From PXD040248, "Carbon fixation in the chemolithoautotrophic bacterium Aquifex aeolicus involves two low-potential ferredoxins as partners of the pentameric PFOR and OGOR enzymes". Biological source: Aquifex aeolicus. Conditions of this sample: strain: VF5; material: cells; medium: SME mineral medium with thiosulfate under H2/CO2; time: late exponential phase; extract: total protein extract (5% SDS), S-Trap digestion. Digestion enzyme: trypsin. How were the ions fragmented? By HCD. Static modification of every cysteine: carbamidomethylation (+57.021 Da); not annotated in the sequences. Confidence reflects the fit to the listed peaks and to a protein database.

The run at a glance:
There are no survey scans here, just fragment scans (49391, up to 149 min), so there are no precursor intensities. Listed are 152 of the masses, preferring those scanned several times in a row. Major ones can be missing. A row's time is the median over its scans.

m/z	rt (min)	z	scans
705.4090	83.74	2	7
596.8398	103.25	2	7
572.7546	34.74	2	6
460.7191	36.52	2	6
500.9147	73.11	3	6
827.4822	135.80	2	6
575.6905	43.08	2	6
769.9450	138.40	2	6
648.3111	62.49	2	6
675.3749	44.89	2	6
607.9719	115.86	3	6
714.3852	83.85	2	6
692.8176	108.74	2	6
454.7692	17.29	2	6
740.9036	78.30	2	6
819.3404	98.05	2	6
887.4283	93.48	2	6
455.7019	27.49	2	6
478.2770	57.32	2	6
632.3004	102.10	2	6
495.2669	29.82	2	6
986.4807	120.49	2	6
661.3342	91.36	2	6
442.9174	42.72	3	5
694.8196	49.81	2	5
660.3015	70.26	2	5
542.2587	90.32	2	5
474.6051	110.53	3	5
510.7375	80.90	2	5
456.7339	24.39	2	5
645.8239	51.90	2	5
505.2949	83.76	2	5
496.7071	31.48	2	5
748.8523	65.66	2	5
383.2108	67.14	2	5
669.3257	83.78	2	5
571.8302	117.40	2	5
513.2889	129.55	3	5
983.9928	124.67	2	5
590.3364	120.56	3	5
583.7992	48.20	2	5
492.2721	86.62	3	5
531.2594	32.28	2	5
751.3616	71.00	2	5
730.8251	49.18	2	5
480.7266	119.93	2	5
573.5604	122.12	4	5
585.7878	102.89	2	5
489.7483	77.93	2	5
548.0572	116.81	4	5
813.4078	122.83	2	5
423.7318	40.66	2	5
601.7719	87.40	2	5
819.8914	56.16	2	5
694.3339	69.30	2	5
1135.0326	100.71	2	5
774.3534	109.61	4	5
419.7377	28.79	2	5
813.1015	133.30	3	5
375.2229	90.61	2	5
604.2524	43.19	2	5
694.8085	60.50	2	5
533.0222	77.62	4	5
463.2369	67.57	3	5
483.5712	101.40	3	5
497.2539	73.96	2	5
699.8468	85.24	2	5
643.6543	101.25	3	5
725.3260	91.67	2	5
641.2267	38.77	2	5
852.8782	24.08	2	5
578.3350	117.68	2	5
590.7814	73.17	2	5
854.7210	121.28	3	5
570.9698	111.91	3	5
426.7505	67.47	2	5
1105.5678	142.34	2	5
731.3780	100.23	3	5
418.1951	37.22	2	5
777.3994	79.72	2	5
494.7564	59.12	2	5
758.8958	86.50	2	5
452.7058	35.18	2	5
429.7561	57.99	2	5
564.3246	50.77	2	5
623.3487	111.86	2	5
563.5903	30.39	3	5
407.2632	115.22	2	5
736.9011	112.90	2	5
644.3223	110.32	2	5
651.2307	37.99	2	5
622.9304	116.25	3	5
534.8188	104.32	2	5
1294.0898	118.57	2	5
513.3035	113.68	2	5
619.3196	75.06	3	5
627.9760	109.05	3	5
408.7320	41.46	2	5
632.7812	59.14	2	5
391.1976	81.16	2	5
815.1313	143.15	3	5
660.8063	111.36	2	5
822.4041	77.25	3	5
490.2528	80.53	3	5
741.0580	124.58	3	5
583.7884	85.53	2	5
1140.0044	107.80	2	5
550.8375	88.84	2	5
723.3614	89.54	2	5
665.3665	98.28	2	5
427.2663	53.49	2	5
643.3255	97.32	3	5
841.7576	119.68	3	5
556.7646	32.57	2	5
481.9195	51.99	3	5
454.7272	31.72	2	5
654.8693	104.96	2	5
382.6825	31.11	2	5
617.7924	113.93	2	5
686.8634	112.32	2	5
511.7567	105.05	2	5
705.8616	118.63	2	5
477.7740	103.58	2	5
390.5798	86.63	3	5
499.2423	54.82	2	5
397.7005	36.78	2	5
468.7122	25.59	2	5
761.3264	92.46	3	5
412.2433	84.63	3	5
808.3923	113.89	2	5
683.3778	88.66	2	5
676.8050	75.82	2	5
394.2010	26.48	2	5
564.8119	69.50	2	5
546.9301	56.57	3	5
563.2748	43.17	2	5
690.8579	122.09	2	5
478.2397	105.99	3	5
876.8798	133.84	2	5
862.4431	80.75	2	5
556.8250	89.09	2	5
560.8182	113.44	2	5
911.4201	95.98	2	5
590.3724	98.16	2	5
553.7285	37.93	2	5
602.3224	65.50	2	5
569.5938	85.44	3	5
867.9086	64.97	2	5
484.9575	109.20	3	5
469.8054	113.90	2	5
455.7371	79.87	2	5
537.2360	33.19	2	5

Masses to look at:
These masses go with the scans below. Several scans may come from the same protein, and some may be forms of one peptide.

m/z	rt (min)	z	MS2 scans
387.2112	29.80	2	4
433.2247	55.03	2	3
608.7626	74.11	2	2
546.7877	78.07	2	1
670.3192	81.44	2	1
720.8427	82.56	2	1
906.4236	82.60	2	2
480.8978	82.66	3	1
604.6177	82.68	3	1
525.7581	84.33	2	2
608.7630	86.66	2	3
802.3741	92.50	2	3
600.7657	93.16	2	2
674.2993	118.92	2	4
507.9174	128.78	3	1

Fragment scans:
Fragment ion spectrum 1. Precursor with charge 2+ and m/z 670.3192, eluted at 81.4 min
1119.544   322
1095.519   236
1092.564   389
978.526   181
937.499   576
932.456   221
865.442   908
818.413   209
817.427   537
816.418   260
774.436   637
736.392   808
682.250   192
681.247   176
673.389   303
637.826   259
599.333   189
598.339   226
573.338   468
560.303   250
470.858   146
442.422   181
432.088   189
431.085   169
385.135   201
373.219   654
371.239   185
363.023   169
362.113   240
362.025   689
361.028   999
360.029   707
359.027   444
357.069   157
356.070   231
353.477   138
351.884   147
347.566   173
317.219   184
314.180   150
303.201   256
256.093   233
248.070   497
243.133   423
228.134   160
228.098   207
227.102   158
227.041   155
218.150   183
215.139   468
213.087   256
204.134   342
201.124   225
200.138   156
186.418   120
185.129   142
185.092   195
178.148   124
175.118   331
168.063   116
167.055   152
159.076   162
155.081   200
What each peak is: 175.118 y1 +R, 373.219 y3 +PT, 573.338 y5 +SI, 736.392 y6 +Y, 865.442 y7 +E, 978.526 y8 +I, 1092.564 y9 +N, 248.070 b2 +SC, 362.113 b3 +N
Proposed peptide: SCNIEYSIPTR - 0.99

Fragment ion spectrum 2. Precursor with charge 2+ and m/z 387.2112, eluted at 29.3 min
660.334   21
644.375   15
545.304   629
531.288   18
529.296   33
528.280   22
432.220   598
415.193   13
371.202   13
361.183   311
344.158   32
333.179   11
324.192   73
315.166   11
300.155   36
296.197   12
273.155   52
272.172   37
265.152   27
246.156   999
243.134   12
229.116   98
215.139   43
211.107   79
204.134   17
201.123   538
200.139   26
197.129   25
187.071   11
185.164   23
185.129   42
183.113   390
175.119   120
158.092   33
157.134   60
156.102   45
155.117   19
What each peak is: 175.119 y1 +R, 246.156 y2 +A, 361.183 y3 +D, 432.220 y4 +A, 545.304 y5 +L, 273.155 y5 2+, 644.375 y6 +V, 229.116 b2 +EV, 158.092 y1-NH3, 344.158 y3-NH3, 415.193 y4-NH3, 528.280 y5-NH3, 211.107 b2-H2O, 324.192 b3-H2O, 201.123 a2, 157.134 internal LA-CO, 185.129 internal LA, 187.071 internal AD, 300.155 internal LAD
Proposed peptide: EVLADAR - 0.99

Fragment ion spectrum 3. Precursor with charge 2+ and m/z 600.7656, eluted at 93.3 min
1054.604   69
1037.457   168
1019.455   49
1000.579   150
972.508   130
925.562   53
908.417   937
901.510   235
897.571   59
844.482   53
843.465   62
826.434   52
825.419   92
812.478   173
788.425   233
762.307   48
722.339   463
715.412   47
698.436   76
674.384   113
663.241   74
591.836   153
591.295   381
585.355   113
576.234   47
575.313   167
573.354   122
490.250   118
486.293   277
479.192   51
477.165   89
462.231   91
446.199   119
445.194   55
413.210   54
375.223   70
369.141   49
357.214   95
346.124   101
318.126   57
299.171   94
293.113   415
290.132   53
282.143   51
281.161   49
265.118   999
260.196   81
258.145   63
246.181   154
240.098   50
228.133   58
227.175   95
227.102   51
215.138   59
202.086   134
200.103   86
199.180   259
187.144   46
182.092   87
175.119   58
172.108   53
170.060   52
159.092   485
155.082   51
What each peak is: 246.181 y2 +VK, 375.223 y3 +E, 490.250 y4 +D, 591.295 y5 +T, 722.339 y6 +M, 908.417 y7 +W, 1037.457 y8 +E, 293.113 b2 +YE, 479.192 b3 +W, 357.214 y3-H2O, 446.199 y7-NH3 2+, 1019.455 y8-H2O, 265.118 a2, 290.132 internal WM-CO, 318.126 internal WM, 346.124 internal TDE, 445.194 internal TDEV, 477.165 internal MTDE, 159.092 imm. W
Proposed peptide: YEWMTDEVK - 0.99

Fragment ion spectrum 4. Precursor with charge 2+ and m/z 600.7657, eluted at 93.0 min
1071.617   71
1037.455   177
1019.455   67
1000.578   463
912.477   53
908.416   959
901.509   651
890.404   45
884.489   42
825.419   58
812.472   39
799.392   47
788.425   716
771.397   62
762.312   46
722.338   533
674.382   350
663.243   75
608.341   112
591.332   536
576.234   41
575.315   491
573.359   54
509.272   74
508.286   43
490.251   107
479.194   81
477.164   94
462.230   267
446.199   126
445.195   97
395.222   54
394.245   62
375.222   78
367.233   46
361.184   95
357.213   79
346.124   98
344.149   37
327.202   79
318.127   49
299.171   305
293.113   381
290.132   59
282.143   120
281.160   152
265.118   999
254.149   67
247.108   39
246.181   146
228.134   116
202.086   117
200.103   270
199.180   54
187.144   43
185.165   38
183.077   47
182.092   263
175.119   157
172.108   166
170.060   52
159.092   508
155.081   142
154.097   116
The same precursor as scan 3 and at about the same time. The peaks in common include that scan's b2, b3, y2, y3, y4, y6, y7 and y8.
What each peak is: 246.181 y2 +VK, 375.222 y3 +E, 490.251 y4 +D, 722.338 y6 +MT, 908.416 y7 +W, 1037.455 y8 +E, 293.113 b2 +YE, 479.194 b3 +W, 357.213 y3-H2O, 890.404 y7-H2O, 446.199 y7-NH3 2+, 1019.455 y8-H2O, 265.118 a2, 346.124 internal TDE, 445.195 internal TDEV, 477.164 internal MTDE, 159.092 imm. W
Proposed peptide: YEWMTDEVK - 0.99

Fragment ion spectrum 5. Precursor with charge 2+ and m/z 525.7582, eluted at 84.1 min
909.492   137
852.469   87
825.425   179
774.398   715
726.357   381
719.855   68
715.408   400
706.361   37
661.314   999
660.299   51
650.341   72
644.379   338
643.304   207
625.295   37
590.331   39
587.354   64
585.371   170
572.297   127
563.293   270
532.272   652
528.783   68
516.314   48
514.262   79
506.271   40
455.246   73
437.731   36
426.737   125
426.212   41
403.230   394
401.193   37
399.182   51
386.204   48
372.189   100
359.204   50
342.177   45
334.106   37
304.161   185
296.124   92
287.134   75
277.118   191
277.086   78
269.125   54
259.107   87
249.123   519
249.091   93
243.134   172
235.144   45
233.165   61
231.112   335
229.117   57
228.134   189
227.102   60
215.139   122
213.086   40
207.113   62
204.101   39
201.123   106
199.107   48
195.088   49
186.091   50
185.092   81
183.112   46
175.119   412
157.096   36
What each peak is: 175.119 y1 +R, 304.161 y2 +E, 403.230 y3 +V, 532.272 y4 +E, 661.314 y5 +E, 774.398 y6 +L, 277.118 b2 +EF, 287.134 y2-NH3, 386.204 y3-NH3, 514.262 y4-H2O, 643.304 y5-H2O, 259.107 b2-H2O, 372.189 b3-H2O, 249.123 a2, 201.123 internal EV-CO, 215.139 internal LE-CO, 229.117 internal EV, 243.134 internal LE
Proposed peptide: EFLEEVER - 0.99

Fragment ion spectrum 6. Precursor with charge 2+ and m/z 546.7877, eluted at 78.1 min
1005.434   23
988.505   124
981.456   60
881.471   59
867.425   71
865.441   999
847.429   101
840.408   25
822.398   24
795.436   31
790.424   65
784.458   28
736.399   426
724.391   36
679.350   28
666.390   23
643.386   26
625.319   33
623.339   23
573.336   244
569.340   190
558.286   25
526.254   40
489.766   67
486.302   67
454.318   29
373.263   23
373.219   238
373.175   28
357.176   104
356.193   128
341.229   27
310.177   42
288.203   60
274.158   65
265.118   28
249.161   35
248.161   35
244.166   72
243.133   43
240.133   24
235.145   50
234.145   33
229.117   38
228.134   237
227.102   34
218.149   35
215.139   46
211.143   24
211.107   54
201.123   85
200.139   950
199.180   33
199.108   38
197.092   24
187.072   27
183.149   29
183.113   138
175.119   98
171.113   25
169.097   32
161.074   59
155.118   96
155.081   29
Compared with scan 1, this peptide measures about 247.06 Da lighter. Shared peaks include scan 1's y1, y3, y5, y6 and y7.
What each peak is: 175.119 y1 +R, 373.219 y3 +PT, 486.302 y4 +I, 573.336 y5 +S, 736.399 y6 +Y, 865.441 y7 +E, 489.766 y8 2+ +I, 228.134 b2 +NI, 357.176 b3 +E, 356.193 y3-NH3, 235.145 y4-NH3 2+, 847.429 y7-H2O, 211.107 b2-NH3, 200.139 a2, 171.113 internal PT-CO, 183.113 internal SI-H2O, 183.149 internal IP-CO, 199.108 internal PT, 201.123 internal SI, 211.143 internal IP, 215.139 internal IE-CO, 243.133 internal IE
Proposed peptide: NIEYSIPTR - 0.99

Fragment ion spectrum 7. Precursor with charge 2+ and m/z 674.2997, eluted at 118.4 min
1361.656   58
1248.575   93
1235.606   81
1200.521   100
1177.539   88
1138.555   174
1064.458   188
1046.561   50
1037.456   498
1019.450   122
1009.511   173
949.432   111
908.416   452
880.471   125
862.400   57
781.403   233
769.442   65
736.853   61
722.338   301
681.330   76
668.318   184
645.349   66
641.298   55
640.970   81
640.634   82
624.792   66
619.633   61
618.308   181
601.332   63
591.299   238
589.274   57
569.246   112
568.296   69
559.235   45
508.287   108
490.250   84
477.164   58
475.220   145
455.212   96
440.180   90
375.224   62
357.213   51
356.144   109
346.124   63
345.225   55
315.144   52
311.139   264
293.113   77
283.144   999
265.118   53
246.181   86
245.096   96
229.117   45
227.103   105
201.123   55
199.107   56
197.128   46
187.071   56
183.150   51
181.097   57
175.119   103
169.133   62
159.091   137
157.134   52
Relative to scan 4, this peptide measures about 147.07 Da heavier. Shared peaks include that scan's y2, y3, y4, y6, y7 and y8. Shifted by that mass: scan 4's b2 to 440.180 (b3 here).
What each peak is: 246.181 y2 +VK, 375.224 y3 +E, 490.250 y4 +D, 591.299 y5 +T, 722.338 y6 +M, 908.416 y7 +W, 1037.456 y8 +E, 1200.521 y9 +Y, 311.139 b2 +FY, 440.180 b3 +E, 357.213 y3-H2O, 1019.450 y8-H2O, 283.144 a2, 201.123 internal EV-CO, 229.117 internal EV, 265.118 internal YE-CO, 293.113 internal YE, 346.124 internal TDE, 477.164 internal MTDE, 159.091 imm. W
Proposed peptide: FYEWMTDEVK - 0.99
Apparently also in the isolation window: VPM[Oxidation]WQLAIDSGCHYVAR [z=3] - 175.119 y1, 197.128 b2, 345.225 y3, 508.287 y4, 645.349 y5, 862.400 y7, 949.432 y8, 1064.458 y9, 1177.539 y10, 1248.575 y11, 1361.656 y12

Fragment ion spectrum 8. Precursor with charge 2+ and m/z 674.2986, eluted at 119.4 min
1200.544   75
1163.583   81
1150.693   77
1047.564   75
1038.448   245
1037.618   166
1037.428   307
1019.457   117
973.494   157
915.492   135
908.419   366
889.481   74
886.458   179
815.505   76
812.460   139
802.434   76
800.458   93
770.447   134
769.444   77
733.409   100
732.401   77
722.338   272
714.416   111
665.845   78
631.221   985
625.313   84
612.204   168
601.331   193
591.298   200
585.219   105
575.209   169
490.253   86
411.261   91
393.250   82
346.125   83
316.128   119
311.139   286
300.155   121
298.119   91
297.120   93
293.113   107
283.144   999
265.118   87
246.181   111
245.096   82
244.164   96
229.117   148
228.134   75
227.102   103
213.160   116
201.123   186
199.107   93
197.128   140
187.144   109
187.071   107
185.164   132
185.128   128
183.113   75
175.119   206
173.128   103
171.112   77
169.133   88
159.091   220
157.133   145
Same precursor as scan 7. The peaks in common include that scan's b2, y2, y4, y5, y6 and y7.
What each peak is: 246.181 y2 +VK, 490.253 y4 +DE, 591.298 y5 +T, 722.338 y6 +M, 908.419 y7 +W, 311.139 b2 +FY, 1019.457 y8-H2O, 283.144 a2, 346.125 internal TDE, 159.091 imm. W
Proposed peptide: FYEWMTDEVK - 0.99

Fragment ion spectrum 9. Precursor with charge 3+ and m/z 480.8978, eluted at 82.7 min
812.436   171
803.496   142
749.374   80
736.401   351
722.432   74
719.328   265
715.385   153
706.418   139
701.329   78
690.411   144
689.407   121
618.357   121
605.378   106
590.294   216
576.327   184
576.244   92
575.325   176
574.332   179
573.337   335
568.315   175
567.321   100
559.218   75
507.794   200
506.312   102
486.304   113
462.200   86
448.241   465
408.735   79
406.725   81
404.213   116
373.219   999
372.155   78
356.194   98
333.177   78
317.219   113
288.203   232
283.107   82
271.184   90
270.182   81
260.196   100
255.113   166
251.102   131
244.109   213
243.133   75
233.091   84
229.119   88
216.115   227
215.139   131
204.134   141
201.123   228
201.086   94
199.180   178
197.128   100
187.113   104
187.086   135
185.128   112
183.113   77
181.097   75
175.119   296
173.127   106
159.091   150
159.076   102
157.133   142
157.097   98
Relative to scan 1, the neutral mass is about 101.05 Da heavier. Recurring here: that scan's y1, y3, y5 and y6.
What each peak is: 175.119 y1 +R, 373.219 y3 +PT, 187.113 y3 2+, 486.304 y4 +I, 573.337 y5 +S, 736.401 y6 +Y, 576.244 b5, 356.194 y3-NH3, 559.218 b5-NH3
Proposed peptide: TSCNIEYSIPTR - 0.99

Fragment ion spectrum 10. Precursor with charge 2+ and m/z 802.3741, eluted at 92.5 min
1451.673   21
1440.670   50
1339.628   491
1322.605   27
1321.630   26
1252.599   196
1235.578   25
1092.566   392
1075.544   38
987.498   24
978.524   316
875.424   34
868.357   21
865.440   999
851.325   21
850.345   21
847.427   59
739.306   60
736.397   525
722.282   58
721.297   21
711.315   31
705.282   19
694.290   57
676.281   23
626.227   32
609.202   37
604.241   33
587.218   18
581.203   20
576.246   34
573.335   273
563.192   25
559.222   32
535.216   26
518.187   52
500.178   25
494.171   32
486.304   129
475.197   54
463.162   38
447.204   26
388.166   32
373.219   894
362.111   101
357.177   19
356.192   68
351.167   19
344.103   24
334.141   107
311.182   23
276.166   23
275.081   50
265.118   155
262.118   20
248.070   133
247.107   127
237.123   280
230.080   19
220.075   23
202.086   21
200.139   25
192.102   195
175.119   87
Relative to scan 9, this peptide measures about 163.06 Da heavier. The peaks in common include scan 9's y1, y3, y4, y5 and y6. Moved by the same mass: that scan's b5 to 739.306 (b6 here).
What each peak is: 175.119 y1 +R, 276.166 y2 +T, 373.219 y3 +P, 486.304 y4 +I, 573.335 y5 +S, 736.397 y6 +Y, 865.440 y7 +E, 978.524 y8 +I, 1092.566 y9 +N, 1252.599 y10 +C, 1339.628 y11 +S, 1440.670 y12 +T, 265.118 b2 +YT, 626.227 b5 +SCN, 739.306 b6 +I, 868.357 b7 +E, 356.192 y3-NH3, 847.427 y7-H2O, 1075.544 y9-NH3, 1235.578 y10-NH3, 1321.630 y11-H2O, 1322.605 y11-NH3, 247.107 b2-H2O, 334.141 b3-H2O, 494.171 b4-H2O, 609.202 b5-NH3, 721.297 b6-H2O, 722.282 b6-NH3, 850.345 b7-H2O, 851.325 b7-NH3, 237.123 a2, 711.315 a6, 220.075 internal SC-CO, 248.070 internal SC, 275.081 internal CN, 344.103 internal SCN-H2O, 357.177 internal NIE, 362.111 internal SCN, 388.166 internal CNI, 463.162 internal TSCN, 475.197 internal SCNI
Proposed peptide: YTSCNIEYSIPTR - 0.99

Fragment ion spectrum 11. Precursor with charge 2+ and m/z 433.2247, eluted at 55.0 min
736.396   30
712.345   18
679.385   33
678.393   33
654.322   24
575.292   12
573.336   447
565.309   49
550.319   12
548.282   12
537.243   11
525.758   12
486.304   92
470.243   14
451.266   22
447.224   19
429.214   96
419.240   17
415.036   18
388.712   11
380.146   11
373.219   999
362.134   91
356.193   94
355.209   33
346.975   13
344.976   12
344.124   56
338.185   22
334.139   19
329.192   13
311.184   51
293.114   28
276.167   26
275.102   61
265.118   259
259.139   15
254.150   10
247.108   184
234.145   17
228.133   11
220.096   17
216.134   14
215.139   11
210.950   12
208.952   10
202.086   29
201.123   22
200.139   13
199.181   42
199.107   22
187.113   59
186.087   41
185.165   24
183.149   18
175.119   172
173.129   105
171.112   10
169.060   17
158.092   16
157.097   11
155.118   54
Relative to scan 6, the neutral mass is about 227.13 Da lighter. Recurring here: scan 6's y1, y3, y4, y5 and y6.
What each peak is: 175.119 y1 +R, 276.167 y2 +T, 373.219 y3 +P, 486.304 y4 +I, 573.336 y5 +S, 736.396 y6 +Y, 293.114 b2 +EY, 380.146 b3 +S, 158.092 y1-NH3, 259.139 y2-NH3, 355.209 y3-H2O, 356.193 y3-NH3, 275.102 b2-H2O, 362.134 b3-H2O, 265.118 a2, 171.112 internal PT-CO, 173.129 internal SI-CO, 199.107 internal PT, 201.123 internal SI
Proposed peptide: EYSIPTR - 0.99

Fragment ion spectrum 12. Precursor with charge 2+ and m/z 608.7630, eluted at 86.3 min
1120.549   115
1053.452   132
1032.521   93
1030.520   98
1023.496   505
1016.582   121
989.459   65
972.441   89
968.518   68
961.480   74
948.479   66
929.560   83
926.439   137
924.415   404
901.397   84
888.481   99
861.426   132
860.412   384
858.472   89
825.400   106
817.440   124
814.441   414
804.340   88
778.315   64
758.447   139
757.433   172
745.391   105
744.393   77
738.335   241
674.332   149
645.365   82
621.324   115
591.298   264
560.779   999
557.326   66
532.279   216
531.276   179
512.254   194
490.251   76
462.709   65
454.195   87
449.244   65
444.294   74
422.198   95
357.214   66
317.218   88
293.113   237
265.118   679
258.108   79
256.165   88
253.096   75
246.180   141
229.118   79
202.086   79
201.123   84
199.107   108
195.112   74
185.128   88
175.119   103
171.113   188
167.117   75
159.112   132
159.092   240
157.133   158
Against scan 4, this peptide measures about 15.99 Da heavier. Shared peaks include that scan's b2, y2 and y4. Moved by the same mass: that scan's y6 to 738.335, y7 to 924.415, y8 to 1053.452.
What each peak is: 246.180 y2 +VK, 490.251 y4 +DE, 591.298 y5 +T, 738.335 y6 +M[Oxidation], 924.415 y7 +W, 462.709 y7 2+, 1053.452 y8 +E, 293.113 b2 +YE, 357.214 y3-H2O, 674.332 y6-CH4SO, 860.412 y7-CH4SO, 454.195 y7-NH3 2+, 989.459 y8-CH4SO, 265.118 a2, 159.092 imm. W
Proposed peptide: YEWM[Oxidation]TDEVK - 0.99

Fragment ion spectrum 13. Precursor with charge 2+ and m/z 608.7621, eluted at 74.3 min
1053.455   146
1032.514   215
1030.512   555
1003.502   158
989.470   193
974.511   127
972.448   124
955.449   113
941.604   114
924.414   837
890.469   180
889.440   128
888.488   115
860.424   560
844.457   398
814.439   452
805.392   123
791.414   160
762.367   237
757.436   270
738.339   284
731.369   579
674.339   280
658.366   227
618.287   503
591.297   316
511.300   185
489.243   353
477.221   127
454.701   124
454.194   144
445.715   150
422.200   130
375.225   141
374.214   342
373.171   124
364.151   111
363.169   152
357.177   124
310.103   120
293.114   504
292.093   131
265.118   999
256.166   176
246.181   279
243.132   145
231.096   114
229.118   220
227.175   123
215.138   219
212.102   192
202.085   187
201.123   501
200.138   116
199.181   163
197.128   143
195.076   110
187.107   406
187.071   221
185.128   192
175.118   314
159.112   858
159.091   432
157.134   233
The same precursor as scan 12, but 12 min earlier. Recurring here: that scan's b2, y2, y5, y6, y7 and y8.
What each peak is: 246.181 y2 +VK, 375.225 y3 +E, 591.297 y5 +TD, 738.339 y6 +M[Oxidation], 924.414 y7 +W, 1053.455 y8 +E, 293.114 b2 +YE, 674.339 y6-CH4SO, 454.194 y7-NH3 2+, 265.118 a2, 159.091 imm. W
Proposed peptide: YEWM[Oxidation]TDEVK - 0.99

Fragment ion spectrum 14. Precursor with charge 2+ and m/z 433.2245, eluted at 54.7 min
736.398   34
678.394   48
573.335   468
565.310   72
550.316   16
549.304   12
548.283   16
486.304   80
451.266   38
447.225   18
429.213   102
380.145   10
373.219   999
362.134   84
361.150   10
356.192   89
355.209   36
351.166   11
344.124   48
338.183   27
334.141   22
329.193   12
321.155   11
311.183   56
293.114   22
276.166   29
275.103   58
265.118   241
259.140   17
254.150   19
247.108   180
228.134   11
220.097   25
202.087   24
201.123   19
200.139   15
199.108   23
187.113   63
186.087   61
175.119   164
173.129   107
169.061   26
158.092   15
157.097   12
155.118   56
The same precursor as scan 11 and at about the same time. The peaks in common include that scan's b2, b3, y1, y2, y3, y4, y5 and y6.
What each peak is: 175.119 y1 +R, 276.166 y2 +T, 373.219 y3 +P, 486.304 y4 +I, 573.335 y5 +S, 736.398 y6 +Y, 293.114 b2 +EY, 380.145 b3 +S, 158.092 y1-NH3, 259.140 y2-NH3, 355.209 y3-H2O, 356.192 y3-NH3, 275.103 b2-H2O, 362.134 b3-H2O, 265.118 a2, 173.129 internal SI-CO, 199.108 internal PT, 201.123 internal SI
Proposed peptide: EYSIPTR - 0.99

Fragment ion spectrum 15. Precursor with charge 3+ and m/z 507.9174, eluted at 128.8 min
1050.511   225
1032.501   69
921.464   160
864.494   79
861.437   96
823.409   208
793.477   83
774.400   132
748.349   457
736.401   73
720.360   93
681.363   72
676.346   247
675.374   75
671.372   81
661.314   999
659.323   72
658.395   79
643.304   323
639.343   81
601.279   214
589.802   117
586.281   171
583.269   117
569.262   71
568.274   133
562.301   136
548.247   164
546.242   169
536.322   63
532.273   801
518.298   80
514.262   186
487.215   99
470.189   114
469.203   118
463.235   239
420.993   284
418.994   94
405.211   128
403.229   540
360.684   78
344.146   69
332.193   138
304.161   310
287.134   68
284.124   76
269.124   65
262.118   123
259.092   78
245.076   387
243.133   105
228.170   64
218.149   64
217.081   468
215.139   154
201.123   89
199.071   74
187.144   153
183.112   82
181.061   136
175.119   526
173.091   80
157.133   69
Compared with scan 5, this peptide measures about 471.23 Da heavier. Recurring here: scan 5's y1, y2, y3, y4, y5 and y6. Moved by the same mass: that scan's b2 to 748.349 (b6 here).
What each peak is: 175.119 y1 +R, 304.161 y2 +E, 403.229 y3 +V, 532.273 y4 +E, 661.314 y5 +E, 774.400 y6 +L, 921.464 y7 +F, 1050.511 y8 +E, 589.802 y9 2+ +K, 639.343 y10 2+ +V, 245.076 b2 +DE, 344.146 b3 +V, 601.279 b5 +KE, 748.349 b6 +F, 861.437 b7 +L, 287.134 y2-NH3, 514.262 y4-H2O, 643.304 y5-H2O, 1032.501 y8-H2O, 583.269 b5-H2O, 217.081 a2, 720.360 a6, 215.139 internal LE-CO, 228.170 internal VK, 243.133 internal LE, 259.092 internal EE, 405.211 internal KEF, 518.298 internal KEFL
Proposed peptide: DEVKEFLEEVER - 0.99

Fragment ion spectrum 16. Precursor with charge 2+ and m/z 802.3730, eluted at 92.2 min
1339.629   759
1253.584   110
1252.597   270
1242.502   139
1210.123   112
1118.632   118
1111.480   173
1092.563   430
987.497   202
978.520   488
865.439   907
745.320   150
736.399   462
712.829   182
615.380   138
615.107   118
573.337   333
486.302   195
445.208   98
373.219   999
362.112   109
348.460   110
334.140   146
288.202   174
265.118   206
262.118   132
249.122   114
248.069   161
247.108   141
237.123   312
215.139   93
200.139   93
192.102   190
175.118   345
Same precursor as scan 10 and at about the same time. Recurring here: that scan's y4, y5, y6, y7, y8, y9, y10 and y11.
What each peak is: 175.118 y1 +R, 373.219 y3 +PT, 486.302 y4 +I, 573.337 y5 +S, 736.399 y6 +Y, 865.439 y7 +E, 978.520 y8 +I, 1092.563 y9 +N, 1252.597 y10 +C, 1339.629 y11 +S, 265.118 b2 +YT, 247.108 b2-H2O, 334.140 b3-H2O, 237.123 a2, 248.069 internal SC, 362.112 internal SCN
Proposed peptide: YTSCNIEYSIPTR - 0.99

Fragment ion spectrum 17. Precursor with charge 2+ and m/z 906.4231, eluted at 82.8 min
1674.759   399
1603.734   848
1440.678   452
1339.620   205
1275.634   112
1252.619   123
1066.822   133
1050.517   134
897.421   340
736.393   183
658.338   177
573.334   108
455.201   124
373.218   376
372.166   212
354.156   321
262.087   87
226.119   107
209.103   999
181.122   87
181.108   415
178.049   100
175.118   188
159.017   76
Compared with scan 10, the neutral mass is about 208.10 Da heavier. The peaks in common include that scan's y1, y3, y5, y6, y11 and y12.
What each peak is: 175.118 y1 +R, 373.218 y3 +PT, 573.334 y5 +SI, 736.393 y6 +Y, 1339.620 y11, 1440.678 y12 +T, 1603.734 y13 +Y, 1674.759 y14 +A, 209.103 b2 +HA, 372.166 b3 +Y, 354.156 b3-H2O, 455.201 b4-H2O, 181.108 a2, 897.421 precursor-H2O 2+
Proposed peptide: HAYTSCNIEYSIPTR - 0.99

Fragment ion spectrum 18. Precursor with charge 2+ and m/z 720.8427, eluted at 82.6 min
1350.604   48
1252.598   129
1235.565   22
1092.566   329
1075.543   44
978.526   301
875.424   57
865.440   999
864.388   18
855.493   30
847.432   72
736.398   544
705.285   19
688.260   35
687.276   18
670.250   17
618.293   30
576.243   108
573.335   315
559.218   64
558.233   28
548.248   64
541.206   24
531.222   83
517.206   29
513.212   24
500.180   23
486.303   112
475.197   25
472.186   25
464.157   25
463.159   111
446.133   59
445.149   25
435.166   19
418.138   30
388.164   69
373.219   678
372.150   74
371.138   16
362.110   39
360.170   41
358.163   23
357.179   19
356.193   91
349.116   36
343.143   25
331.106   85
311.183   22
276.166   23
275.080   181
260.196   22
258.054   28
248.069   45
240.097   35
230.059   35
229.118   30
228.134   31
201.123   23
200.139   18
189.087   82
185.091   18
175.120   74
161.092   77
Same neutral mass as scan 9, in a different charge state and at about the same time. Recurring here: scan 9's b5, y1, y3, y4, y5 and y6.
What each peak is: 175.120 y1 +R, 276.166 y2 +T, 373.219 y3 +P, 486.303 y4 +I, 573.335 y5 +S, 736.398 y6 +Y, 865.440 y7 +E, 978.526 y8 +I, 1092.566 y9 +N, 1252.598 y10 +C, 189.087 b2 +TS, 349.116 b3 +C, 463.159 b4 +N, 576.243 b5 +I, 705.285 b6 +E, 356.193 y3-NH3, 847.432 y7-H2O, 1075.543 y9-NH3, 1235.565 y10-NH3, 618.293 y10-NH3 2+, 331.106 b3-H2O, 445.149 b4-H2O, 446.133 b4-NH3, 558.233 b5-H2O, 559.218 b5-NH3, 687.276 b6-H2O, 688.260 b6-NH3, 161.092 a2, 435.166 a4, 548.248 a5, 200.139 internal NI-CO, 201.123 internal SI, 228.134 internal NI, 230.059 internal SC-H2O, 248.069 internal SC, 275.080 internal CN, 357.179 internal NIE, 362.110 internal SCN, 388.164 internal CNI, 475.197 internal SCNI, 517.206 internal CNIE
Proposed peptide: TSCNIEYSIPTR - 0.99

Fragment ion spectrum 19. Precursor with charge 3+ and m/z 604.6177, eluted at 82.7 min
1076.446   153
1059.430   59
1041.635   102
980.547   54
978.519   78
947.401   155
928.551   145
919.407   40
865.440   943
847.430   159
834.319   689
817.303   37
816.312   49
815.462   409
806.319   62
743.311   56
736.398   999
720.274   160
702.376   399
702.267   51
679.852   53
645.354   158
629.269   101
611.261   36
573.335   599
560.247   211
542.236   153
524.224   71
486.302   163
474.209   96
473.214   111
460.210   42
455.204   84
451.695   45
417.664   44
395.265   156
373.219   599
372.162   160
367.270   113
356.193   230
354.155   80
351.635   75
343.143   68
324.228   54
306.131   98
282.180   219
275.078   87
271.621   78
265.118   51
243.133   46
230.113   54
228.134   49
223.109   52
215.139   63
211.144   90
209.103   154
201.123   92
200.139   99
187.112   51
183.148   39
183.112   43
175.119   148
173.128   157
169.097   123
The same neutral mass as scan 17, in a different charge state and at about the same time. Shared peaks include scan 17's b2, b3, y1, y3, y5 and y6.
What each peak is: 175.119 y1 +R, 373.219 y3 +PT, 187.112 y3 2+, 486.302 y4 +I, 573.335 y5 +S, 736.398 y6 +Y, 865.440 y7 +E, 978.519 y8 +I, 209.103 b2 +HA, 372.162 b3 +Y, 473.214 b4 +T, 560.247 b5 +S, 720.274 b6 +C, 834.319 b7 +N, 417.664 b7 2+, 947.401 b8 +I, 474.209 b8 2+, 1076.446 b9 +E, 356.193 y3-NH3, 847.430 y7-H2O, 354.155 b3-H2O, 455.204 b4-H2O, 542.236 b5-H2O, 271.621 b5-H2O 2+, 702.267 b6-H2O, 351.635 b6-H2O 2+, 816.312 b7-H2O, 1059.430 b9-NH3, 806.319 a7, 919.407 a8, 173.128 internal SI-CO, 183.112 internal SI-H2O, 183.148 internal IP-CO, 200.139 internal NI-CO, 201.123 internal SI, 211.144 internal IP, 215.139 internal IE-CO, 228.134 internal NI, 243.133 internal IE, 265.118 internal YT, 275.078 internal CN
Proposed peptide: HAYTSCNIEYSIPTR - 0.99

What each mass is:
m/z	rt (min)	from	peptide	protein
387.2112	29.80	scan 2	EVLADAR	forB2
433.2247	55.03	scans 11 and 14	EYSIPTR	forB2
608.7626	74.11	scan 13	YEWM[Oxidation]TDEVK	forB2
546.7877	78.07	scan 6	NIEYSIPTR	forB2
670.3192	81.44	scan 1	SCNIEYSIPTR	forB2
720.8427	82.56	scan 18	TSCNIEYSIPTR	forB2
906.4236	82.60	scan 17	HAYTSCNIEYSIPTR	forB2
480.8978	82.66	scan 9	TSCNIEYSIPTR	forB2
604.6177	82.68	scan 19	HAYTSCNIEYSIPTR	forB2
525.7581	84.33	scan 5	EFLEEVER	forB2
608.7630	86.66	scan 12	YEWM[Oxidation]TDEVK	forB2
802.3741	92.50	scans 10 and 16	YTSCNIEYSIPTR	forB2
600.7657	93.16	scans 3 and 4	YEWMTDEVK	forB2
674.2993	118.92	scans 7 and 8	FYEWMTDEVK	forB2
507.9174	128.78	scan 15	DEVKEFLEEVER	forB2

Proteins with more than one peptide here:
- Scans 1, 2, 3, 4, 5, 6, 7, 8, 9, 10, 11, 12, 13, 14, 15, 16, 17, 18 and 19: 11 peptides of Ferredoxin oxidoreductase beta subunit (forB2, O67230). These scans cover residues 234-255 and 264-281 of its 289 residues.